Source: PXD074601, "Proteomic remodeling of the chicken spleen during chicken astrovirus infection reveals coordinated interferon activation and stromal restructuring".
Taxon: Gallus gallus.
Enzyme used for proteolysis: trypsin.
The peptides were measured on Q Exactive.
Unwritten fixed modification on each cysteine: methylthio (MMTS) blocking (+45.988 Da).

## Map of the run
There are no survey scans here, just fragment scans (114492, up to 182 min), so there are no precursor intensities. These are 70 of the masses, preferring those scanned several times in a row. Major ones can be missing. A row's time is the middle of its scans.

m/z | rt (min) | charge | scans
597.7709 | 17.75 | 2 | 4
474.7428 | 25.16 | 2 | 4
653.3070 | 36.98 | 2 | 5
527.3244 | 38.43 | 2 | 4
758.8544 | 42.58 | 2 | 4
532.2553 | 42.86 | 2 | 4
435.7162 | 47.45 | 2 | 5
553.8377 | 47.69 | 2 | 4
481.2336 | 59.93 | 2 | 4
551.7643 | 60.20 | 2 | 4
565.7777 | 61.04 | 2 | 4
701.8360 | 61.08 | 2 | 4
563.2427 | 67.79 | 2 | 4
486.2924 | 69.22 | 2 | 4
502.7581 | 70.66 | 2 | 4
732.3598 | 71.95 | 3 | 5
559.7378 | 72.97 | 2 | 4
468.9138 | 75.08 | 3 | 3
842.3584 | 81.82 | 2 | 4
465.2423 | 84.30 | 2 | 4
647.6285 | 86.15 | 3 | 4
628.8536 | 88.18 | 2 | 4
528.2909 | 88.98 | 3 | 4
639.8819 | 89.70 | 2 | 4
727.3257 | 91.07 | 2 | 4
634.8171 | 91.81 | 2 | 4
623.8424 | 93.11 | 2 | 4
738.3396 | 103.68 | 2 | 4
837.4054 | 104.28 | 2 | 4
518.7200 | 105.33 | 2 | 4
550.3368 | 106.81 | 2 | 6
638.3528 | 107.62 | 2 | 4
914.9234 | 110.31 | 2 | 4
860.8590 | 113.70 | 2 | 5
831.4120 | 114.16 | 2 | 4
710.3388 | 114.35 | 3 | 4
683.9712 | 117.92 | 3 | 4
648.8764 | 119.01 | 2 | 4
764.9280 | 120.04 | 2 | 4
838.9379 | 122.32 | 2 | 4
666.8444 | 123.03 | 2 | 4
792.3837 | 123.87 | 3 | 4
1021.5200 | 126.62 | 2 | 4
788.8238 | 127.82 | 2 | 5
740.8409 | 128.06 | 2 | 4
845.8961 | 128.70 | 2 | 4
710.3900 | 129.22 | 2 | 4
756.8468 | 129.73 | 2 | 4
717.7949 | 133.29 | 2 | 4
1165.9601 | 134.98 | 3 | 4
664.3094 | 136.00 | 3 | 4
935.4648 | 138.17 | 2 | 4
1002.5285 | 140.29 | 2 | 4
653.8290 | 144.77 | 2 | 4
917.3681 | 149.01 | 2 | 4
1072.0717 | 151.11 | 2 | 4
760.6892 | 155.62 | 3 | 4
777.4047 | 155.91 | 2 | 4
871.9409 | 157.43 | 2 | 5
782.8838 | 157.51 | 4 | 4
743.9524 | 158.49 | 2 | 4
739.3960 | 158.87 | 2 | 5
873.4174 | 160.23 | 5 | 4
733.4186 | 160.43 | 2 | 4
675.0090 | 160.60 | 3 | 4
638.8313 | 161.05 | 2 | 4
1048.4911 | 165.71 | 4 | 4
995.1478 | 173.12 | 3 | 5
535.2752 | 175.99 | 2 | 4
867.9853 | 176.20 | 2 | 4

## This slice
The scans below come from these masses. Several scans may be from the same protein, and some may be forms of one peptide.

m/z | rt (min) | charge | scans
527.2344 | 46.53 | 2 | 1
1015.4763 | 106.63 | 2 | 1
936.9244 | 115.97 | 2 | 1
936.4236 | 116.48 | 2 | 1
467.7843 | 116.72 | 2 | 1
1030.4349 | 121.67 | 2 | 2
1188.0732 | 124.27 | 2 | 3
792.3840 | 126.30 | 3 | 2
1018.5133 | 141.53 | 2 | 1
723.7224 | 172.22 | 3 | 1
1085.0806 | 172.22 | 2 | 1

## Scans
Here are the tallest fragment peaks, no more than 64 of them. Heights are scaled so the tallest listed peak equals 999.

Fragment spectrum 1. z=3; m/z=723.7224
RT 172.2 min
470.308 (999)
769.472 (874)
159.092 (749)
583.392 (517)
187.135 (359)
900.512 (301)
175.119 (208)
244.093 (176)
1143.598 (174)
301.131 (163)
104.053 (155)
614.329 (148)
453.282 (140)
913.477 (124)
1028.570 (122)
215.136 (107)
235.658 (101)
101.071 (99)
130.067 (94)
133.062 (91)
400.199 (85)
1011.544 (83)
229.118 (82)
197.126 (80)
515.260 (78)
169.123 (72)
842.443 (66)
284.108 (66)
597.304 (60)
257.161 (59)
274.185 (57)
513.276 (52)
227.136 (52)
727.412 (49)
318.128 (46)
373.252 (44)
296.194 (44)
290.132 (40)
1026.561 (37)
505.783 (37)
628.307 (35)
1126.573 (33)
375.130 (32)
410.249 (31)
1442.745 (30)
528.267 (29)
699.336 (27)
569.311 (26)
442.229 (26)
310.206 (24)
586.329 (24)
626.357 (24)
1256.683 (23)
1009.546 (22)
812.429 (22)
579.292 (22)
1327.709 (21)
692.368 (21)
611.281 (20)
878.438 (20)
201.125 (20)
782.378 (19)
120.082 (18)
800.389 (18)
Plausible peptides:
  TLWNVLDAIDQMWLPVVR - 0.99
Marked peaks:
470.308 (999) <y4>
769.472 (874) <y6>
159.092 (749) <Imm-W>
583.392 (517) <y5>
187.135 (359) <unassigned>
900.512 (301) <y7>
175.119 (208) <y1>
244.093 (176) <int. DQ>
1143.598 (174) <y9>
301.131 (163) <int. WN>
104.053 (155) <Imm-M>
614.329 (148) <b5>
453.282 (140) <y4-NH3>
913.477 (124) <b8>
1028.570 (122) <y8>
215.136 (107) <b2>
235.658 (101) <y4^2+>
101.071 (99) <Imm-Q>
130.067 (94) <unassigned>
133.062 (91) <unassigned>
400.199 (85) <int. WNV>
1011.544 (83) <y8-NH3>
229.118 (82) <int. LD>
197.126 (80) <b2-H2O>
515.260 (78) <b4>
169.123 (72) <unassigned>
842.443 (66) <b7>
284.108 (66) <unassigned>
597.304 (60) <b5-NH3>
257.161 (59) <y2-NH3>
274.185 (57) <y2>
513.276 (52) <unassigned>
227.136 (52) <unassigned>
727.412 (49) <b6>
318.128 (46) <int. MW>
373.252 (44) <y3>
296.194 (44) <int. PVV>
290.132 (40) <int. MW-CO>
1026.561 (37) <b9>
505.783 (37) <unassigned>
628.307 (35) <unassigned>
1126.573 (33) <y9-NH3>
375.130 (32) <int. DQM>
410.249 (31) <unassigned>
1442.745 (30) <y12>
528.267 (29) <int. MWLP>
699.336 (27) <unassigned>
569.311 (26) <unassigned>
442.229 (26) <int. NVLD>
310.206 (24) <unassigned>
586.329 (24) <unassigned>
626.357 (24) <unassigned>
1256.683 (23) <y10>
1009.546 (22) <unassigned>
812.429 (22) <unassigned>
579.292 (22) <unassigned>
1327.709 (21) <y11>
692.368 (21) <unassigned>
611.281 (20) <unassigned>
878.438 (20) <unassigned>
201.125 (20) <int. LD-CO>
782.378 (19) <unassigned>
120.082 (18) <unassigned>
800.389 (18) <unassigned>

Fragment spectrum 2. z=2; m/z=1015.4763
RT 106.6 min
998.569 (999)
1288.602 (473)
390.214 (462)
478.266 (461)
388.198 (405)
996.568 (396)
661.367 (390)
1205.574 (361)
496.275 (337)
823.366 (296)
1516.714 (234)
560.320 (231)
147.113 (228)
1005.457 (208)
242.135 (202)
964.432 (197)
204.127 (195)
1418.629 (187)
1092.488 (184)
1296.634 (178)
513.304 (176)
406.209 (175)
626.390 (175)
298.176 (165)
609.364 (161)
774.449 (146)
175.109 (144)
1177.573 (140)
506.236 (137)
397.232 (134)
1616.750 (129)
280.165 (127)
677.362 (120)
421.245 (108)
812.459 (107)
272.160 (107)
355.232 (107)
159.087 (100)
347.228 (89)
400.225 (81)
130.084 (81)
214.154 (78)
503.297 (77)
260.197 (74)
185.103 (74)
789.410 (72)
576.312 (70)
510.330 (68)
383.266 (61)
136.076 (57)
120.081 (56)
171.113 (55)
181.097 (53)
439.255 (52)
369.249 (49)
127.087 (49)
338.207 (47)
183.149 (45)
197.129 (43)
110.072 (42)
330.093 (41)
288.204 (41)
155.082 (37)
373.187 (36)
Plausible peptides:
  RYADLTEDQLPTCESLK picked at isotope +2 - 0.90
Marked peaks:
998.569 (999) <unassigned>
1288.602 (473) <unassigned>
390.214 (462) <unassigned>
478.266 (461) <unassigned>
388.198 (405) <unassigned>
996.568 (396) <unassigned>
661.367 (390) <unassigned>
1205.574 (361) <b10>
496.275 (337) <unassigned>
823.366 (296) <y7>
1516.714 (234) <unassigned>
560.320 (231) <unassigned>
147.113 (228) <y1>
1005.457 (208) <precursor-H2O^2+>
242.135 (202) <unassigned>
964.432 (197) <b8>
204.127 (195) <unassigned>
1418.629 (187) <unassigned>
1092.488 (184) <b9>
1296.634 (178) <unassigned>
513.304 (176) <unassigned>
406.209 (175) <unassigned>
626.390 (175) <unassigned>
298.176 (165) <unassigned>
609.364 (161) <unassigned>
774.449 (146) <unassigned>
175.109 (144) <unassigned>
1177.573 (140) <unassigned>
506.236 (137) <b4>
397.232 (134) <unassigned>
1616.750 (129) <unassigned>
280.165 (127) <unassigned>
677.362 (120) <unassigned>
421.245 (108) <unassigned>
812.459 (107) <unassigned>
272.160 (107) <unassigned>
355.232 (107) <unassigned>
159.087 (100) <unassigned>
347.228 (89) <y3>
400.225 (81) <unassigned>
130.084 (81) <y1-NH3>
214.154 (78) <unassigned>
503.297 (77) <unassigned>
260.197 (74) <y2>
185.103 (74) <unassigned>
789.410 (72) <unassigned>
576.312 (70) <unassigned>
510.330 (68) <unassigned>
383.266 (61) <unassigned>
136.076 (57) <Imm-Y>
120.081 (56) <unassigned>
171.113 (55) <unassigned>
181.097 (53) <unassigned>
439.255 (52) <unassigned>
369.249 (49) <unassigned>
127.087 (49) <unassigned>
338.207 (47) <unassigned>
183.149 (45) <unassigned>
197.129 (43) <unassigned>
110.072 (42) <unassigned>
330.093 (41) <unassigned>
288.204 (41) <unassigned>
155.082 (37) <unassigned>
373.187 (36) <unassigned>

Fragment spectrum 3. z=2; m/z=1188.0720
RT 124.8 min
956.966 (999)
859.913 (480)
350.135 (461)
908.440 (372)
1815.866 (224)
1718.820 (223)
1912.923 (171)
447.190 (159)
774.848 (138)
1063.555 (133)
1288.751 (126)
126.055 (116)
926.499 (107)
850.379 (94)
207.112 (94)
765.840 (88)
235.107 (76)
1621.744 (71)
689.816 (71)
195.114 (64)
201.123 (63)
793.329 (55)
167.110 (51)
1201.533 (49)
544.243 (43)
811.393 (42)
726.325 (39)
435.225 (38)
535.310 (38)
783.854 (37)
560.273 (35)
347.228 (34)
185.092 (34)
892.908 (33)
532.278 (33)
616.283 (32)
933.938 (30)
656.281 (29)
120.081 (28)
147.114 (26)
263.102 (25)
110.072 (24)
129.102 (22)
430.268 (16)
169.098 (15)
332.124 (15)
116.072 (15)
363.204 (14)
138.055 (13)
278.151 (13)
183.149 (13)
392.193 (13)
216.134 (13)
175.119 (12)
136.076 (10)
Plausible peptides:
  SFDIPPPPMQSDHPFFSTISK - 0.99
Marked peaks:
956.966 (999) <y17^2+>
859.913 (480) <y15^2+>
350.135 (461) <b3>
908.440 (372) <y16^2+>
1815.866 (224) <y16>
1718.820 (223) <y15>
1912.923 (171) <y17>
447.190 (159) <unassigned>
774.848 (138) <unassigned>
1063.555 (133) <y9>
1288.751 (126) <unassigned>
126.055 (116) <unassigned>
926.499 (107) <y8>
850.379 (94) <unassigned>
207.112 (94) <a2>
765.840 (88) <unassigned>
235.107 (76) <b2>
1621.744 (71) <unassigned>
689.816 (71) <unassigned>
195.114 (64) <int. PP>
201.123 (63) <int. IS>
793.329 (55) <unassigned>
167.110 (51) <unassigned>
1201.533 (49) <unassigned>
544.243 (43) <unassigned>
811.393 (42) <y14^2+>
726.325 (39) <unassigned>
435.225 (38) <unassigned>
535.310 (38) <y5>
783.854 (37) <unassigned>
560.273 (35) <b5>
347.228 (34) <y3>
185.092 (34) <unassigned>
892.908 (33) <unassigned>
532.278 (33) <a5>
616.283 (32) <unassigned>
933.938 (30) <unassigned>
656.281 (29) <unassigned>
120.081 (28) <Imm-F>
147.114 (26) <y1>
263.102 (25) <int. FD>
110.072 (24) <Imm-H>
129.102 (22) <y1-H2O>
430.268 (16) <y4-H2O>
169.098 (15) <unassigned>
332.124 (15) <b3-H2O>
116.072 (15) <unassigned>
363.204 (14) <unassigned>
138.055 (13) <unassigned>
278.151 (13) <unassigned>
183.149 (13) <unassigned>
392.193 (13) <unassigned>
216.134 (13) <y2-H2O>
175.119 (12) <unassigned>
136.076 (10) <unassigned>

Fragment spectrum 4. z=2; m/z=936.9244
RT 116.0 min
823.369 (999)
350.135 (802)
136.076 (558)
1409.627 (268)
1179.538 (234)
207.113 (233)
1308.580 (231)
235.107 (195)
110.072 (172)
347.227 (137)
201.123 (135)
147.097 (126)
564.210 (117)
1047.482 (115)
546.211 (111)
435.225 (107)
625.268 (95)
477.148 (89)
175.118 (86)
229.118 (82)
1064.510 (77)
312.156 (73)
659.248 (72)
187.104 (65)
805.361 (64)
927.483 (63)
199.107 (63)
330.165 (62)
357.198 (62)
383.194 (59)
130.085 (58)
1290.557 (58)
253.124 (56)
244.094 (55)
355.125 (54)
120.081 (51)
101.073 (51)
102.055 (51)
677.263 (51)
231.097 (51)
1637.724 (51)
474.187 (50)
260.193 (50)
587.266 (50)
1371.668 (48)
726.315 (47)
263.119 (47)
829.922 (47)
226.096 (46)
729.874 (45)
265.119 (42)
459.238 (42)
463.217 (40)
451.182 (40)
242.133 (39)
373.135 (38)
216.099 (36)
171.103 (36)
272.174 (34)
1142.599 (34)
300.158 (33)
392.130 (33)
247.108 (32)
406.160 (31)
Plausible peptides:
  YADLTEDQLPTCESLK picked at isotope +1 - 0.99
Marked peaks:
823.369 (999) <y7>
350.135 (802) <b3>
136.076 (558) <Imm-Y>
1409.627 (268) <y12>
1179.538 (234) <y10>
207.113 (233) <a2>
1308.580 (231) <y11>
235.107 (195) <b2>
110.072 (172) <unassigned>
347.227 (137) <y3>
201.123 (135) <int. SL>
147.097 (126) <unassigned>
564.210 (117) <unassigned>
1047.482 (115) <y9-NH3>
546.211 (111) <unassigned>
435.225 (107) <a4>
625.268 (95) <y5>
477.148 (89) <int. PTCE>
175.118 (86) <unassigned>
229.118 (82) <int. DL>
1064.510 (77) <y9>
312.156 (73) <int. DLT-H2O>
659.248 (72) <unassigned>
187.104 (65) <unassigned>
805.361 (64) <y7-H2O>
927.483 (63) <unassigned>
199.107 (63) <int. PT>
330.165 (62) <int. DLT>
357.198 (62) <unassigned>
383.194 (59) <unassigned>
130.085 (58) <y1-NH3>
1290.557 (58) <y11-H2O>
253.124 (56) <unassigned>
244.094 (55) <int. DQ>
355.125 (54) <int. EDQ-H2O>
120.081 (51) <unassigned>
101.073 (51) <unassigned>
102.055 (51) <Imm-E>
677.263 (51) <int. PTCESL>
231.097 (51) <int. TE>
1637.724 (51) <y14>
474.187 (50) <unassigned>
260.193 (50) <unassigned>
587.266 (50) <unassigned>
1371.668 (48) <unassigned>
726.315 (47) <y6>
263.119 (47) <unassigned>
829.922 (47) <unassigned>
226.096 (46) <unassigned>
729.874 (45) <unassigned>
265.119 (42) <unassigned>
459.238 (42) <unassigned>
463.217 (40) <b4>
451.182 (40) <unassigned>
242.133 (39) <unassigned>
373.135 (38) <int. EDQ>
216.099 (36) <int. DQ-CO>
171.103 (36) <unassigned>
272.174 (34) <unassigned>
1142.599 (34) <unassigned>
300.158 (33) <int. ADL>
392.130 (33) <unassigned>
247.108 (32) <unassigned>
406.160 (31) <unassigned>

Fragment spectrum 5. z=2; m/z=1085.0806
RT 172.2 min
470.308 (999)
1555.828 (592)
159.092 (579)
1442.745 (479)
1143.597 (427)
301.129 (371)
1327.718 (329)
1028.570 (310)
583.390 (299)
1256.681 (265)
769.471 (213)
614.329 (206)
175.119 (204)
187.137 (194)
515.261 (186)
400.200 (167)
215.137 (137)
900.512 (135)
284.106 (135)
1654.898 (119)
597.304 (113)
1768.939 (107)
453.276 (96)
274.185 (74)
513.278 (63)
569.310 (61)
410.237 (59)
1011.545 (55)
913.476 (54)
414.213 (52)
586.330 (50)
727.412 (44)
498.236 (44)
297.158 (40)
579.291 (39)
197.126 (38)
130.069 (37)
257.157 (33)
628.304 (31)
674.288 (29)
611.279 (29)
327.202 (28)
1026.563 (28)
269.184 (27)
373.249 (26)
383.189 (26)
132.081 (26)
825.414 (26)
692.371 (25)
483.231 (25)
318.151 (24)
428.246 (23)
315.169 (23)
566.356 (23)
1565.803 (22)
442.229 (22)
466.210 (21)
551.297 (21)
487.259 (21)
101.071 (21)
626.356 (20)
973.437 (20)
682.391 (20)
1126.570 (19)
The same neutral mass as scan 1, in a different charge state and at about the same time. The peaks in common include scan 1's y5, y6, y7, y8, y9, y10, y11 and y12.
Plausible peptides:
  TLWNVLDAIDQMWLPVVR - 0.99
Marked peaks:
470.308 (999) <y4>
1555.828 (592) <y13>
159.092 (579) <Imm-W>
1442.745 (479) <y12>
1143.597 (427) <y9>
301.129 (371) <int. WN>
1327.718 (329) <y11>
1028.570 (310) <y8>
583.390 (299) <y5>
1256.681 (265) <y10>
769.471 (213) <y6>
614.329 (206) <b5>
175.119 (204) <y1>
187.137 (194) <unassigned>
515.261 (186) <b4>
400.200 (167) <int. WNV>
215.137 (137) <b2>
900.512 (135) <y7>
284.106 (135) <unassigned>
1654.898 (119) <y14>
597.304 (113) <b5-NH3>
1768.939 (107) <y15>
453.276 (96) <unassigned>
274.185 (74) <y2>
513.278 (63) <int. LWNV>
569.310 (61) <unassigned>
410.237 (59) <unassigned>
1011.545 (55) <y8-NH3>
913.476 (54) <b8>
414.213 (52) <int. LWN>
586.330 (50) <a5>
727.412 (44) <b6>
498.236 (44) <b4-NH3>
297.158 (40) <unassigned>
579.291 (39) <unassigned>
197.126 (38) <b2-H2O>
130.069 (37) <unassigned>
257.157 (33) <unassigned>
628.304 (31) <unassigned>
674.288 (29) <unassigned>
611.279 (29) <unassigned>
327.202 (28) <int. NVL>
1026.563 (28) <b9>
269.184 (27) <unassigned>
373.249 (26) <unassigned>
383.189 (26) <unassigned>
132.081 (26) <unassigned>
825.414 (26) <b7-NH3>
692.371 (25) <unassigned>
483.231 (25) <unassigned>
318.151 (24) <unassigned>
428.246 (23) <unassigned>
315.169 (23) <unassigned>
566.356 (23) <unassigned>
1565.803 (22) <unassigned>
442.229 (22) <int. NVLD>
466.210 (21) <unassigned>
551.297 (21) <unassigned>
487.259 (21) <unassigned>
101.071 (21) <Imm-Q>
626.356 (20) <unassigned>
973.437 (20) <unassigned>
682.391 (20) <unassigned>
1126.570 (19) <y9-NH3>

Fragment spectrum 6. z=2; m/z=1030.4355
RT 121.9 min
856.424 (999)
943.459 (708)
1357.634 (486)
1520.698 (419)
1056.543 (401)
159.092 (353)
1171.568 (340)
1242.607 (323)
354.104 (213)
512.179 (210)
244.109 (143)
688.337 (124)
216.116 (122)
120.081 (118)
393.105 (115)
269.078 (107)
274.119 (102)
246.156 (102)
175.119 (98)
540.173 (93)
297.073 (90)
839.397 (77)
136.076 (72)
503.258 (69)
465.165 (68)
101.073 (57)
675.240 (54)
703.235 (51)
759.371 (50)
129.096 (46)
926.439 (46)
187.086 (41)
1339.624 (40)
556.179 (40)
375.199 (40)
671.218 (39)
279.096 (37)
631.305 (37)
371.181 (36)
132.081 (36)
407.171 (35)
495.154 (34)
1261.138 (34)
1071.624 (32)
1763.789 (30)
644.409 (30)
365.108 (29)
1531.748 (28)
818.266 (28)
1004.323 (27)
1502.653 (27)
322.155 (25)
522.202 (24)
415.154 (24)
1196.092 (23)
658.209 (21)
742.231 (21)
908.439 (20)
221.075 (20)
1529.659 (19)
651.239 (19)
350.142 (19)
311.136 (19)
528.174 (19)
Plausible peptides:
  FCGWYDADLSPAGQQEAR - 0.99
Marked peaks:
856.424 (999) <y8>
943.459 (708) <y9>
1357.634 (486) <y13>
1520.698 (419) <y14>
1056.543 (401) <y10>
159.092 (353) <Imm-W>
1171.568 (340) <y11>
1242.607 (323) <y12>
354.104 (213) <unassigned>
512.179 (210) <a4>
244.109 (143) <int. GW>
688.337 (124) <y6>
216.116 (122) <unassigned>
120.081 (118) <Imm-F>
393.105 (115) <int. CGW>
269.078 (107) <a2>
274.119 (102) <unassigned>
246.156 (102) <y2>
175.119 (98) <y1>
540.173 (93) <b4>
297.073 (90) <b2>
839.397 (77) <y8-NH3>
136.076 (72) <Imm-Y>
503.258 (69) <y4>
465.165 (68) <int. YDAD>
101.073 (57) <unassigned>
675.240 (54) <a5>
703.235 (51) <b5>
759.371 (50) <y7>
129.096 (46) <unassigned>
926.439 (46) <y9-NH3>
187.086 (41) <unassigned>
1339.624 (40) <y13-H2O>
556.179 (40) <unassigned>
375.199 (40) <y3>
671.218 (39) <unassigned>
279.096 (37) <int. YD>
631.305 (37) <unassigned>
371.181 (36) <unassigned>
132.081 (36) <unassigned>
407.171 (35) <int. GWY>
495.154 (34) <unassigned>
1261.138 (34) <unassigned>
1071.624 (32) <unassigned>
1763.789 (30) <y16>
644.409 (30) <unassigned>
365.108 (29) <unassigned>
1531.748 (28) <unassigned>
818.266 (28) <b6>
1004.323 (27) <b8>
1502.653 (27) <unassigned>
322.155 (25) <unassigned>
522.202 (24) <int. GWYD>
415.154 (24) <unassigned>
1196.092 (23) <unassigned>
658.209 (21) <unassigned>
742.231 (21) <unassigned>
908.439 (20) <unassigned>
221.075 (20) <unassigned>
1529.659 (19) <unassigned>
651.239 (19) <unassigned>
350.142 (19) <unassigned>
311.136 (19) <unassigned>
528.174 (19) <unassigned>

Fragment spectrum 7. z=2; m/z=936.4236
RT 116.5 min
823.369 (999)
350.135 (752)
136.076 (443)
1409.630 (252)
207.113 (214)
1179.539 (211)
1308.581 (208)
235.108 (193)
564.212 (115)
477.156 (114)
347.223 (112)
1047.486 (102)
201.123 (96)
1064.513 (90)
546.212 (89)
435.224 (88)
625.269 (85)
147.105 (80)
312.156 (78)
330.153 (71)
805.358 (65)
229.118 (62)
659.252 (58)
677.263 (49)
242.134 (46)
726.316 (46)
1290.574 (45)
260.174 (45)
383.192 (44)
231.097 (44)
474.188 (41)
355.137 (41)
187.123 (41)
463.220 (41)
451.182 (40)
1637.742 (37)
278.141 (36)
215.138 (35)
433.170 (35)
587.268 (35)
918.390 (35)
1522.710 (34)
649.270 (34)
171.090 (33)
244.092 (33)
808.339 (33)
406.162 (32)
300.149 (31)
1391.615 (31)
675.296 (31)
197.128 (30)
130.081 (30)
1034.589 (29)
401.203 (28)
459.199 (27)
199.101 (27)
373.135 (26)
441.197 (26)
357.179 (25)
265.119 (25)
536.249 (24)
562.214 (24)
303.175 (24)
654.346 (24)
Plausible peptides:
  YADLTEDQLPTCESLK - 0.99
Marked peaks:
823.369 (999) <y7>
350.135 (752) <b3>
136.076 (443) <Imm-Y>
1409.630 (252) <y12>
207.113 (214) <a2>
1179.539 (211) <y10>
1308.581 (208) <y11>
235.108 (193) <b2>
564.212 (115) <unassigned>
477.156 (114) <unassigned>
347.223 (112) <unassigned>
1047.486 (102) <y9-NH3>
201.123 (96) <int. SL>
1064.513 (90) <y9>
546.212 (89) <unassigned>
435.224 (88) <a4>
625.269 (85) <y5>
147.105 (80) <unassigned>
312.156 (78) <unassigned>
330.153 (71) <unassigned>
805.358 (65) <y7-H2O>
229.118 (62) <int. DL>
659.252 (58) <unassigned>
677.263 (49) <int. PTCESL>
242.134 (46) <unassigned>
726.316 (46) <y6>
1290.574 (45) <y11-H2O>
260.174 (45) <unassigned>
383.192 (44) <unassigned>
231.097 (44) <int. TE>
474.188 (41) <unassigned>
355.137 (41) <unassigned>
187.123 (41) <unassigned>
463.220 (41) <b4>
451.182 (40) <unassigned>
1637.742 (37) <y14>
278.141 (36) <unassigned>
215.138 (35) <int. LT>
433.170 (35) <unassigned>
587.268 (35) <unassigned>
918.390 (35) <b8-H2O>
1522.710 (34) <y13>
649.270 (34) <unassigned>
171.090 (33) <unassigned>
244.092 (33) <int. DQ>
808.339 (33) <b7>
406.162 (32) <unassigned>
300.149 (31) <unassigned>
1391.615 (31) <y12-H2O>
675.296 (31) <b6-H2O>
197.128 (30) <int. LT-H2O>
130.081 (30) <unassigned>
1034.589 (29) <unassigned>
401.203 (28) <int. ADLT>
459.199 (27) <unassigned>
199.101 (27) <unassigned>
373.135 (26) <int. EDQ>
441.197 (26) <unassigned>
357.179 (25) <int. DQL>
265.119 (25) <unassigned>
536.249 (24) <unassigned>
562.214 (24) <unassigned>
303.175 (24) <unassigned>
654.346 (24) <unassigned>

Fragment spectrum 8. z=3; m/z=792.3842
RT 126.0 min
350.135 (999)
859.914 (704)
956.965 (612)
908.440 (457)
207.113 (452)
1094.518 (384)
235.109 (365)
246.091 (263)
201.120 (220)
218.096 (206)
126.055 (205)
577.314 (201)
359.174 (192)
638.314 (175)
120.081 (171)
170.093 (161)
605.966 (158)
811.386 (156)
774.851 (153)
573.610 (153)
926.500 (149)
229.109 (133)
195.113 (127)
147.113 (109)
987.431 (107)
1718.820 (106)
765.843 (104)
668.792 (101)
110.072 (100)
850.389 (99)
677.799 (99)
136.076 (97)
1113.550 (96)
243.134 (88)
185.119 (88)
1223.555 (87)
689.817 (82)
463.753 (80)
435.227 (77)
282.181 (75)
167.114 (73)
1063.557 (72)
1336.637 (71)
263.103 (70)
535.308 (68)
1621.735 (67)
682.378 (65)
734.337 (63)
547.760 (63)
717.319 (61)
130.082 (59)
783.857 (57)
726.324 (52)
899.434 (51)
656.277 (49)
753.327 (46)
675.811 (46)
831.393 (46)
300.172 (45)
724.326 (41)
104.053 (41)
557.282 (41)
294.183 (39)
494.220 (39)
Same neutral mass as scan 3, at another charge. Recurring here: that scan's y5, y8, y9, y14^2+, y15, y15^2+, y16^2+ and y17^2+.
Plausible peptides:
  SFDIPPPPMQSDHPFFSTISK - 0.99
Marked peaks:
350.135 (999) <b3>
859.914 (704) <y15^2+>
956.965 (612) <y17^2+>
908.440 (457) <y16^2+>
207.113 (452) <a2>
1094.518 (384) <unassigned>
235.109 (365) <b2>
246.091 (263) <unassigned>
201.120 (220) <unassigned>
218.096 (206) <unassigned>
126.055 (205) <unassigned>
577.314 (201) <unassigned>
359.174 (192) <unassigned>
638.314 (175) <unassigned>
120.081 (171) <Imm-F>
170.093 (161) <unassigned>
605.966 (158) <unassigned>
811.386 (156) <y14^2+>
774.851 (153) <unassigned>
573.610 (153) <unassigned>
926.500 (149) <y8>
229.109 (133) <unassigned>
195.113 (127) <int. PP>
147.113 (109) <y1>
987.431 (107) <unassigned>
1718.820 (106) <y15>
765.843 (104) <unassigned>
668.792 (101) <unassigned>
110.072 (100) <Imm-H>
850.389 (99) <unassigned>
677.799 (99) <unassigned>
136.076 (97) <unassigned>
1113.550 (96) <unassigned>
243.134 (88) <unassigned>
185.119 (88) <unassigned>
1223.555 (87) <unassigned>
689.817 (82) <unassigned>
463.753 (80) <y8^2+>
435.227 (77) <unassigned>
282.181 (75) <unassigned>
167.114 (73) <unassigned>
1063.557 (72) <y9>
1336.637 (71) <unassigned>
263.103 (70) <int. FD>
535.308 (68) <y5>
1621.735 (67) <unassigned>
682.378 (65) <y6>
734.337 (63) <unassigned>
547.760 (63) <unassigned>
717.319 (61) <unassigned>
130.082 (59) <unassigned>
783.857 (57) <unassigned>
726.324 (52) <unassigned>
899.434 (51) <y16-H2O^2+>
656.277 (49) <unassigned>
753.327 (46) <unassigned>
675.811 (46) <unassigned>
831.393 (46) <unassigned>
300.172 (45) <unassigned>
724.326 (41) <unassigned>
104.053 (41) <Imm-M>
557.282 (41) <unassigned>
294.183 (39) <unassigned>
494.220 (39) <unassigned>

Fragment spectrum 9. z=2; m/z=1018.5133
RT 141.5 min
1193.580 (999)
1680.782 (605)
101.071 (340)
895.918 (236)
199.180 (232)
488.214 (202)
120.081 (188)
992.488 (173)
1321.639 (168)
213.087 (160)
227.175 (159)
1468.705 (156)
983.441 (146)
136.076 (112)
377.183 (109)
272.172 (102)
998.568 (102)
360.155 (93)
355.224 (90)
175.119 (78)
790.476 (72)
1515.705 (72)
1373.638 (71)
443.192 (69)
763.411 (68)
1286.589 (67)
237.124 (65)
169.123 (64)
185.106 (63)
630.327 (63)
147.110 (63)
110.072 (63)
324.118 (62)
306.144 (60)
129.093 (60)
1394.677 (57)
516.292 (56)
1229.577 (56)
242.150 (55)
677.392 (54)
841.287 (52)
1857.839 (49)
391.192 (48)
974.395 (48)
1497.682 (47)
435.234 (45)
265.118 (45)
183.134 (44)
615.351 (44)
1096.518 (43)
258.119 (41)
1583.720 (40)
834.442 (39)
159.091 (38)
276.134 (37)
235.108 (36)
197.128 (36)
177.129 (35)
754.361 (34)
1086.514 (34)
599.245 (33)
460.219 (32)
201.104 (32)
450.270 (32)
Plausible peptides:
  LLQPDFQPICASQLYPR picked at isotope +1 - 0.99
Marked peaks:
1193.580 (999) <y10>
1680.782 (605) <y14>
101.071 (340) <Imm-Q>
895.918 (236) <y15-H2O^2+>
199.180 (232) <a2>
488.214 (202) <int. QPDF>
120.081 (188) <Imm-F>
992.488 (173) <unassigned>
1321.639 (168) <y11>
213.087 (160) <int. PD>
227.175 (159) <b2>
1468.705 (156) <y12>
983.441 (146) <y8>
136.076 (112) <Imm-Y>
377.183 (109) <unassigned>
272.172 (102) <y2>
998.568 (102) <unassigned>
360.155 (93) <int. PDF>
355.224 (90) <unassigned>
175.119 (78) <y1>
790.476 (72) <unassigned>
1515.705 (72) <unassigned>
1373.638 (71) <unassigned>
443.192 (69) <unassigned>
763.411 (68) <y6>
1286.589 (67) <unassigned>
237.124 (65) <unassigned>
169.123 (64) <unassigned>
185.106 (63) <unassigned>
630.327 (63) <unassigned>
147.110 (63) <unassigned>
110.072 (63) <unassigned>
324.118 (62) <unassigned>
306.144 (60) <unassigned>
129.093 (60) <unassigned>
1394.677 (57) <unassigned>
516.292 (56) <unassigned>
1229.577 (56) <unassigned>
242.150 (55) <int. LQ>
677.392 (54) <unassigned>
841.287 (52) <unassigned>
1857.839 (49) <unassigned>
391.192 (48) <unassigned>
974.395 (48) <unassigned>
1497.682 (47) <unassigned>
435.234 (45) <y3>
265.118 (45) <unassigned>
183.134 (44) <unassigned>
615.351 (44) <unassigned>
1096.518 (43) <y9>
258.119 (41) <unassigned>
1583.720 (40) <y13>
834.442 (39) <y7>
159.091 (38) <unassigned>
276.134 (37) <int. FQ>
235.108 (36) <unassigned>
197.128 (36) <unassigned>
177.129 (35) <unassigned>
754.361 (34) <unassigned>
1086.514 (34) <unassigned>
599.245 (33) <unassigned>
460.219 (32) <unassigned>
201.104 (32) <unassigned>
450.270 (32) <unassigned>

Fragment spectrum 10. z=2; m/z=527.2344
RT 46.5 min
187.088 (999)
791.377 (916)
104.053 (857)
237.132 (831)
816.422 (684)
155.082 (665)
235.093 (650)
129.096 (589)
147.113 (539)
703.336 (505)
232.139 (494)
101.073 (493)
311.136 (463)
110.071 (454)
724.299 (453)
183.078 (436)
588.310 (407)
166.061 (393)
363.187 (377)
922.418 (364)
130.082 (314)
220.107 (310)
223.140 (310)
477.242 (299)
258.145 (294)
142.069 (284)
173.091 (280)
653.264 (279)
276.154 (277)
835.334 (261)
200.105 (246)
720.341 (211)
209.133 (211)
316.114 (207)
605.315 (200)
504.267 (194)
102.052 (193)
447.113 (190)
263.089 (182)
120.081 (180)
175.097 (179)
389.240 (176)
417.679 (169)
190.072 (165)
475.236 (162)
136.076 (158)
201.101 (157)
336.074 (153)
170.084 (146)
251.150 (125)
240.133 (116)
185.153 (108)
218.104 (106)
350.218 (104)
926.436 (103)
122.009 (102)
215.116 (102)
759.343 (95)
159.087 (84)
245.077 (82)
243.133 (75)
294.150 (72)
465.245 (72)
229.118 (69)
Plausible peptides:
  MMADELSEK - 0.99
Marked peaks:
187.088 (999) <unassigned>
791.377 (916) <y7>
104.053 (857) <Imm-M>
237.132 (831) <unassigned>
816.422 (684) <unassigned>
155.082 (665) <unassigned>
235.093 (650) <a2>
129.096 (589) <unassigned>
147.113 (539) <y1>
703.336 (505) <unassigned>
232.139 (494) <unassigned>
101.073 (493) <unassigned>
311.136 (463) <unassigned>
110.071 (454) <unassigned>
724.299 (453) <unassigned>
183.078 (436) <unassigned>
588.310 (407) <unassigned>
166.061 (393) <unassigned>
363.187 (377) <y3>
922.418 (364) <y8>
130.082 (314) <unassigned>
220.107 (310) <unassigned>
223.140 (310) <unassigned>
477.242 (299) <unassigned>
258.145 (294) <y2-H2O>
142.069 (284) <unassigned>
173.091 (280) <unassigned>
653.264 (279) <unassigned>
276.154 (277) <y2>
835.334 (261) <unassigned>
200.105 (246) <unassigned>
720.341 (211) <y6>
209.133 (211) <unassigned>
316.114 (207) <b3-H2O>
605.315 (200) <y5>
504.267 (194) <unassigned>
102.052 (193) <unassigned>
447.113 (190) <unassigned>
263.089 (182) <b2>
120.081 (180) <unassigned>
175.097 (179) <unassigned>
389.240 (176) <unassigned>
417.679 (169) <unassigned>
190.072 (165) <unassigned>
475.236 (162) <unassigned>
136.076 (158) <unassigned>
201.101 (157) <unassigned>
336.074 (153) <unassigned>
170.084 (146) <unassigned>
251.150 (125) <unassigned>
240.133 (116) <unassigned>
185.153 (108) <unassigned>
218.104 (106) <unassigned>
350.218 (104) <unassigned>
926.436 (103) <unassigned>
122.009 (102) <unassigned>
215.116 (102) <unassigned>
759.343 (95) <unassigned>
159.087 (84) <unassigned>
245.077 (82) <b2-H2O>
243.133 (75) <unassigned>
294.150 (72) <unassigned>
465.245 (72) <unassigned>
229.118 (69) <unassigned>
Probable second peptide in the scan: VHIDIGADGR [z=2] - y2 = 232.139 | b2 = 237.132 | b3 = 350.218 | b4 = 465.245 | y6 = 588.310 | y7 = 703.336 | y8 = 816.422

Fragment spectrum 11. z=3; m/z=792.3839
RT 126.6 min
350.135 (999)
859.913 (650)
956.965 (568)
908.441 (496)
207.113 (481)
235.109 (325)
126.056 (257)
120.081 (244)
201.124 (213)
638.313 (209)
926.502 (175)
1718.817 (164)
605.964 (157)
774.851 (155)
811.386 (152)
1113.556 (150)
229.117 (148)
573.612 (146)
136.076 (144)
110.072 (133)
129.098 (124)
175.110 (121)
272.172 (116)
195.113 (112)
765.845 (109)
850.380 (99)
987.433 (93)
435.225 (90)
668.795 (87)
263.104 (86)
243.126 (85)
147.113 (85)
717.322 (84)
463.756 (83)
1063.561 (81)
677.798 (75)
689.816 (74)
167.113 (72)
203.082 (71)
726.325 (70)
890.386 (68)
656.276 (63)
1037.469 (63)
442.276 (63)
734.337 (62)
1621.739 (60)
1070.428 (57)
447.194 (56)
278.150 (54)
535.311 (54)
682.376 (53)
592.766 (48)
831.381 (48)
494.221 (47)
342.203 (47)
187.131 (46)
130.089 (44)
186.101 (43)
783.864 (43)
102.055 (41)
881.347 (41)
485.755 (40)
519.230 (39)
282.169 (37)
The same neutral mass as scan 3, in a different charge state, but 2 min later. Recurring here: scan 3's y5, y8, y9, y14^2+, y15, y15^2+, y16^2+ and y17^2+.
Plausible peptides:
  SFDIPPPPMQSDHPFFSTISK - 0.99
Marked peaks:
350.135 (999) <b3>
859.913 (650) <y15^2+>
956.965 (568) <y17^2+>
908.441 (496) <y16^2+>
207.113 (481) <a2>
235.109 (325) <b2>
126.056 (257) <unassigned>
120.081 (244) <Imm-F>
201.124 (213) <int. IS>
638.313 (209) <unassigned>
926.502 (175) <y8>
1718.817 (164) <y15>
605.964 (157) <unassigned>
774.851 (155) <unassigned>
811.386 (152) <y14^2+>
1113.556 (150) <unassigned>
229.117 (148) <int. DI>
573.612 (146) <unassigned>
136.076 (144) <unassigned>
110.072 (133) <Imm-H>
129.098 (124) <unassigned>
175.110 (121) <unassigned>
272.172 (116) <unassigned>
195.113 (112) <int. PP>
765.845 (109) <unassigned>
850.380 (99) <unassigned>
987.433 (93) <unassigned>
435.225 (90) <unassigned>
668.795 (87) <unassigned>
263.104 (86) <int. FD>
243.126 (85) <unassigned>
147.113 (85) <y1>
717.322 (84) <unassigned>
463.756 (83) <y8^2+>
1063.561 (81) <y9>
677.798 (75) <unassigned>
689.816 (74) <unassigned>
167.113 (72) <unassigned>
203.082 (71) <unassigned>
726.325 (70) <unassigned>
890.386 (68) <unassigned>
656.276 (63) <int. PPMQSD>
1037.469 (63) <unassigned>
442.276 (63) <unassigned>
734.337 (62) <unassigned>
1621.739 (60) <unassigned>
1070.428 (57) <unassigned>
447.194 (56) <unassigned>
278.150 (54) <unassigned>
535.311 (54) <y5>
682.376 (53) <y6>
592.766 (48) <unassigned>
831.381 (48) <unassigned>
494.221 (47) <unassigned>
342.203 (47) <unassigned>
187.131 (46) <unassigned>
130.089 (44) <unassigned>
186.101 (43) <unassigned>
783.864 (43) <unassigned>
102.055 (41) <unassigned>
881.347 (41) <unassigned>
485.755 (40) <unassigned>
519.230 (39) <unassigned>
282.169 (37) <unassigned>

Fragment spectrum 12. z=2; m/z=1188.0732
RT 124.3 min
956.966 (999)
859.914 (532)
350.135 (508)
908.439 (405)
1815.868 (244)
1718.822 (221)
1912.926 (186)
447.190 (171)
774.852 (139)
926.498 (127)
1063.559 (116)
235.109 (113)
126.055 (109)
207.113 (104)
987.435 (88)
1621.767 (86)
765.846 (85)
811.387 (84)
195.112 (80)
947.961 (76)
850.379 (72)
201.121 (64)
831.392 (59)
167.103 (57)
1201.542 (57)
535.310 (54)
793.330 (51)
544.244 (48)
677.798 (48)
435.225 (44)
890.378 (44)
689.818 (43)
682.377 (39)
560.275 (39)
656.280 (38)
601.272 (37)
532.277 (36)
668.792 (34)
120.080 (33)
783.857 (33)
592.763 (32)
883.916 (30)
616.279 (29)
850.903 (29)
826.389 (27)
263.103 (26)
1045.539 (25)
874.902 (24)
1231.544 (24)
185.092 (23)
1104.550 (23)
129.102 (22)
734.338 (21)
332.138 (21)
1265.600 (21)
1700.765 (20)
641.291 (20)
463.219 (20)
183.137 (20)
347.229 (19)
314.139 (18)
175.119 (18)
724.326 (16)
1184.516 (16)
Same neutral mass as scan 8, in a different charge state, but 2 min earlier. Shared peaks include scan 8's y6, y8, y9, y14^2+, y15, y15^2+, y16^2+ and y17^2+.
Plausible peptides:
  SFDIPPPPMQSDHPFFSTISK - 0.99
Marked peaks:
956.966 (999) <y17^2+>
859.914 (532) <y15^2+>
350.135 (508) <b3>
908.439 (405) <y16^2+>
1815.868 (244) <y16>
1718.822 (221) <y15>
1912.926 (186) <y17>
447.190 (171) <unassigned>
774.852 (139) <unassigned>
926.498 (127) <y8>
1063.559 (116) <y9>
235.109 (113) <b2>
126.055 (109) <unassigned>
207.113 (104) <a2>
987.435 (88) <unassigned>
1621.767 (86) <y14>
765.846 (85) <unassigned>
811.387 (84) <y14^2+>
195.112 (80) <int. PP>
947.961 (76) <y17-H2O^2+>
850.379 (72) <unassigned>
201.121 (64) <int. IS>
831.392 (59) <unassigned>
167.103 (57) <unassigned>
1201.542 (57) <unassigned>
535.310 (54) <y5>
793.330 (51) <unassigned>
544.244 (48) <unassigned>
677.798 (48) <unassigned>
435.225 (44) <a4>
890.378 (44) <unassigned>
689.818 (43) <unassigned>
682.377 (39) <y6>
560.275 (39) <b5>
656.280 (38) <unassigned>
601.272 (37) <unassigned>
532.277 (36) <a5>
668.792 (34) <unassigned>
120.080 (33) <Imm-F>
783.857 (33) <unassigned>
592.763 (32) <unassigned>
883.916 (30) <unassigned>
616.279 (29) <unassigned>
850.903 (29) <y15-H2O^2+>
826.389 (27) <unassigned>
263.103 (26) <int. FD>
1045.539 (25) <y9-H2O>
874.902 (24) <unassigned>
1231.544 (24) <unassigned>
185.092 (23) <unassigned>
1104.550 (23) <unassigned>
129.102 (22) <y1-H2O>
734.338 (21) <unassigned>
332.138 (21) <unassigned>
1265.600 (21) <unassigned>
1700.765 (20) <unassigned>
641.291 (20) <unassigned>
463.219 (20) <b4>
183.137 (20) <unassigned>
347.229 (19) <y3>
314.139 (18) <unassigned>
175.119 (18) <unassigned>
724.326 (16) <unassigned>
1184.516 (16) <unassigned>

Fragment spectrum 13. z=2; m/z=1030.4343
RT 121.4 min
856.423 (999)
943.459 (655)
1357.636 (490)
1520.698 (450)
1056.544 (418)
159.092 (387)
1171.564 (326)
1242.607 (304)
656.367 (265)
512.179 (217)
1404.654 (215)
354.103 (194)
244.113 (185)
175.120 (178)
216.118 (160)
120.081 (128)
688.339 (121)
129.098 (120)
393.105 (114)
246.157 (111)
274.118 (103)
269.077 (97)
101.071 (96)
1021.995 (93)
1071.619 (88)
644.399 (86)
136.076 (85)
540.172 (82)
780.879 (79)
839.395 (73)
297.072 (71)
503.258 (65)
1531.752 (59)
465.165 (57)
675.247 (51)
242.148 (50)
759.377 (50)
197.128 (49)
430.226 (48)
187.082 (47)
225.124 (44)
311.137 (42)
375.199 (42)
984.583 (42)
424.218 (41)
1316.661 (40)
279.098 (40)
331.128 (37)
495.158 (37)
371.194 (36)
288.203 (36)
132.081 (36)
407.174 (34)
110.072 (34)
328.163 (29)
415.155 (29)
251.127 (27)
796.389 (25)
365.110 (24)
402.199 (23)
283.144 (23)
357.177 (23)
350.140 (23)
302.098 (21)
Same precursor as scan 6. The peaks in common include scan 6's y7, y8, y9, y10, y11, y12, y13 and y14.
Plausible peptides:
  FCGWYDADLSPAGQQEAR - 0.99
Marked peaks:
856.423 (999) <y8>
943.459 (655) <y9>
1357.636 (490) <y13>
1520.698 (450) <y14>
1056.544 (418) <y10>
159.092 (387) <Imm-W>
1171.564 (326) <y11>
1242.607 (304) <y12>
656.367 (265) <unassigned>
512.179 (217) <a4>
1404.654 (215) <unassigned>
354.103 (194) <unassigned>
244.113 (185) <unassigned>
175.120 (178) <y1>
216.118 (160) <unassigned>
120.081 (128) <Imm-F>
688.339 (121) <y6>
129.098 (120) <unassigned>
393.105 (114) <int. CGW>
246.157 (111) <y2>
274.118 (103) <unassigned>
269.077 (97) <a2>
101.071 (96) <Imm-Q>
1021.995 (93) <unassigned>
1071.619 (88) <unassigned>
644.399 (86) <unassigned>
136.076 (85) <Imm-Y>
540.172 (82) <b4>
780.879 (79) <unassigned>
839.395 (73) <y8-NH3>
297.072 (71) <b2>
503.258 (65) <y4>
1531.752 (59) <unassigned>
465.165 (57) <int. YDAD>
675.247 (51) <unassigned>
242.148 (50) <unassigned>
759.377 (50) <y7>
197.128 (49) <unassigned>
430.226 (48) <unassigned>
187.082 (47) <unassigned>
225.124 (44) <unassigned>
311.137 (42) <unassigned>
375.199 (42) <y3>
984.583 (42) <unassigned>
424.218 (41) <unassigned>
1316.661 (40) <unassigned>
279.098 (40) <int. YD>
331.128 (37) <unassigned>
495.158 (37) <unassigned>
371.194 (36) <unassigned>
288.203 (36) <unassigned>
132.081 (36) <unassigned>
407.174 (34) <int. GWY>
110.072 (34) <unassigned>
328.163 (29) <unassigned>
415.155 (29) <unassigned>
251.127 (27) <unassigned>
796.389 (25) <unassigned>
365.110 (24) <unassigned>
402.199 (23) <unassigned>
283.144 (23) <unassigned>
357.177 (23) <unassigned>
350.140 (23) <unassigned>
302.098 (21) <int. DAD>

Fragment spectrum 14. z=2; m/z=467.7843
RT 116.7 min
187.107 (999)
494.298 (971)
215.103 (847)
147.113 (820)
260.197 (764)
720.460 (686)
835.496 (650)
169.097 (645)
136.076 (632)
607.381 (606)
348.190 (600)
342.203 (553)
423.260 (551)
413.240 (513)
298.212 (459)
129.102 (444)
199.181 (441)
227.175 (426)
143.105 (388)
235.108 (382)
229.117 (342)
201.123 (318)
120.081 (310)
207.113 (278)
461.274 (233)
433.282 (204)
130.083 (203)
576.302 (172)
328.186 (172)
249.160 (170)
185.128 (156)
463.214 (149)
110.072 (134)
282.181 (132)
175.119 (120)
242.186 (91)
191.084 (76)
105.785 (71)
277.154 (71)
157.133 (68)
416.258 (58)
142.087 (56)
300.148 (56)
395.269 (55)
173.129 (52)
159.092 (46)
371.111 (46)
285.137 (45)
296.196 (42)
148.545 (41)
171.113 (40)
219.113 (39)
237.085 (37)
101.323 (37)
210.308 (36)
Plausible peptides:
  VDLIAYLK - 0.99
Marked peaks:
187.107 (999) <a2>
494.298 (971) <y4>
215.103 (847) <b2>
147.113 (820) <y1>
260.197 (764) <y2>
720.460 (686) <y6>
835.496 (650) <y7>
169.097 (645) <unassigned>
136.076 (632) <Imm-Y>
607.381 (606) <y5>
348.190 (600) <int. IAY>
342.203 (553) <int. DLI>
423.260 (551) <y3>
413.240 (513) <int. DLIA>
298.212 (459) <int. LIA>
129.102 (444) <y1-H2O>
199.181 (441) <int. LI-CO>
227.175 (426) <int. LI>
143.105 (388) <unassigned>
235.108 (382) <int. AY>
229.117 (342) <int. DL>
201.123 (318) <int. DL-CO>
120.081 (310) <unassigned>
207.113 (278) <int. AY-CO>
461.274 (233) <int. LIAY>
433.282 (204) <unassigned>
130.083 (203) <unassigned>
576.302 (172) <unassigned>
328.186 (172) <b3>
249.160 (170) <int. YL-CO>
185.128 (156) <int. IA>
463.214 (149) <unassigned>
110.072 (134) <unassigned>
282.181 (132) <unassigned>
175.119 (120) <unassigned>
242.186 (91) <y2-H2O>
191.084 (76) <unassigned>
105.785 (71) <unassigned>
277.154 (71) <int. YL>
157.133 (68) <int. IA-CO>
416.258 (58) <unassigned>
142.087 (56) <unassigned>
300.148 (56) <unassigned>
395.269 (55) <unassigned>
173.129 (52) <unassigned>
159.092 (46) <unassigned>
371.111 (46) <unassigned>
285.137 (45) <unassigned>
296.196 (42) <unassigned>
148.545 (41) <unassigned>
171.113 (40) <unassigned>
219.113 (39) <unassigned>
237.085 (37) <unassigned>
101.323 (37) <unassigned>
210.308 (36) <unassigned>

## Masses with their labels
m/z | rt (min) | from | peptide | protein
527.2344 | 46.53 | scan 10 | MMADELSEK | CAV1
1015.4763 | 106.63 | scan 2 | RYADLTEDQLPTCESLK picked at isotope +2 | PGAM1
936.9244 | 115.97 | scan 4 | YADLTEDQLPTCESLK picked at isotope +1 | PGAM1
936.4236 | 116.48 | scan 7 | YADLTEDQLPTCESLK | PGAM1
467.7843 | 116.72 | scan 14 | VDLIAYLK | CYC
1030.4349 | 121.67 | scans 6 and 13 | FCGWYDADLSPAGQQEAR | PGAM1
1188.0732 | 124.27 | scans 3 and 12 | SFDIPPPPMQSDHPFFSTISK | PGAM1
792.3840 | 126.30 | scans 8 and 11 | SFDIPPPPMQSDHPFFSTISK | PGAM1
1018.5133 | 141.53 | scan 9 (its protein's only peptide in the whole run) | LLQPDFQPICASQLYPR picked at isotope +1 | DCTN4 (rests on one peptide)
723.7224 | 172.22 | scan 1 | TLWNVLDAIDQMWLPVVR | PGAM1
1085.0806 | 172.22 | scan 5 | TLWNVLDAIDQMWLPVVR | PGAM1

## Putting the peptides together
- Scans 1, 2, 3, 4, 5, 6, 7, 8, 11, 12 and 13: 5 peptides of Phosphoglycerate mutase 1 (PGAM1, Q5ZLN1). These scans cover residues 22-39, 66-83, 118-138 and 141-157 of its 254 residues.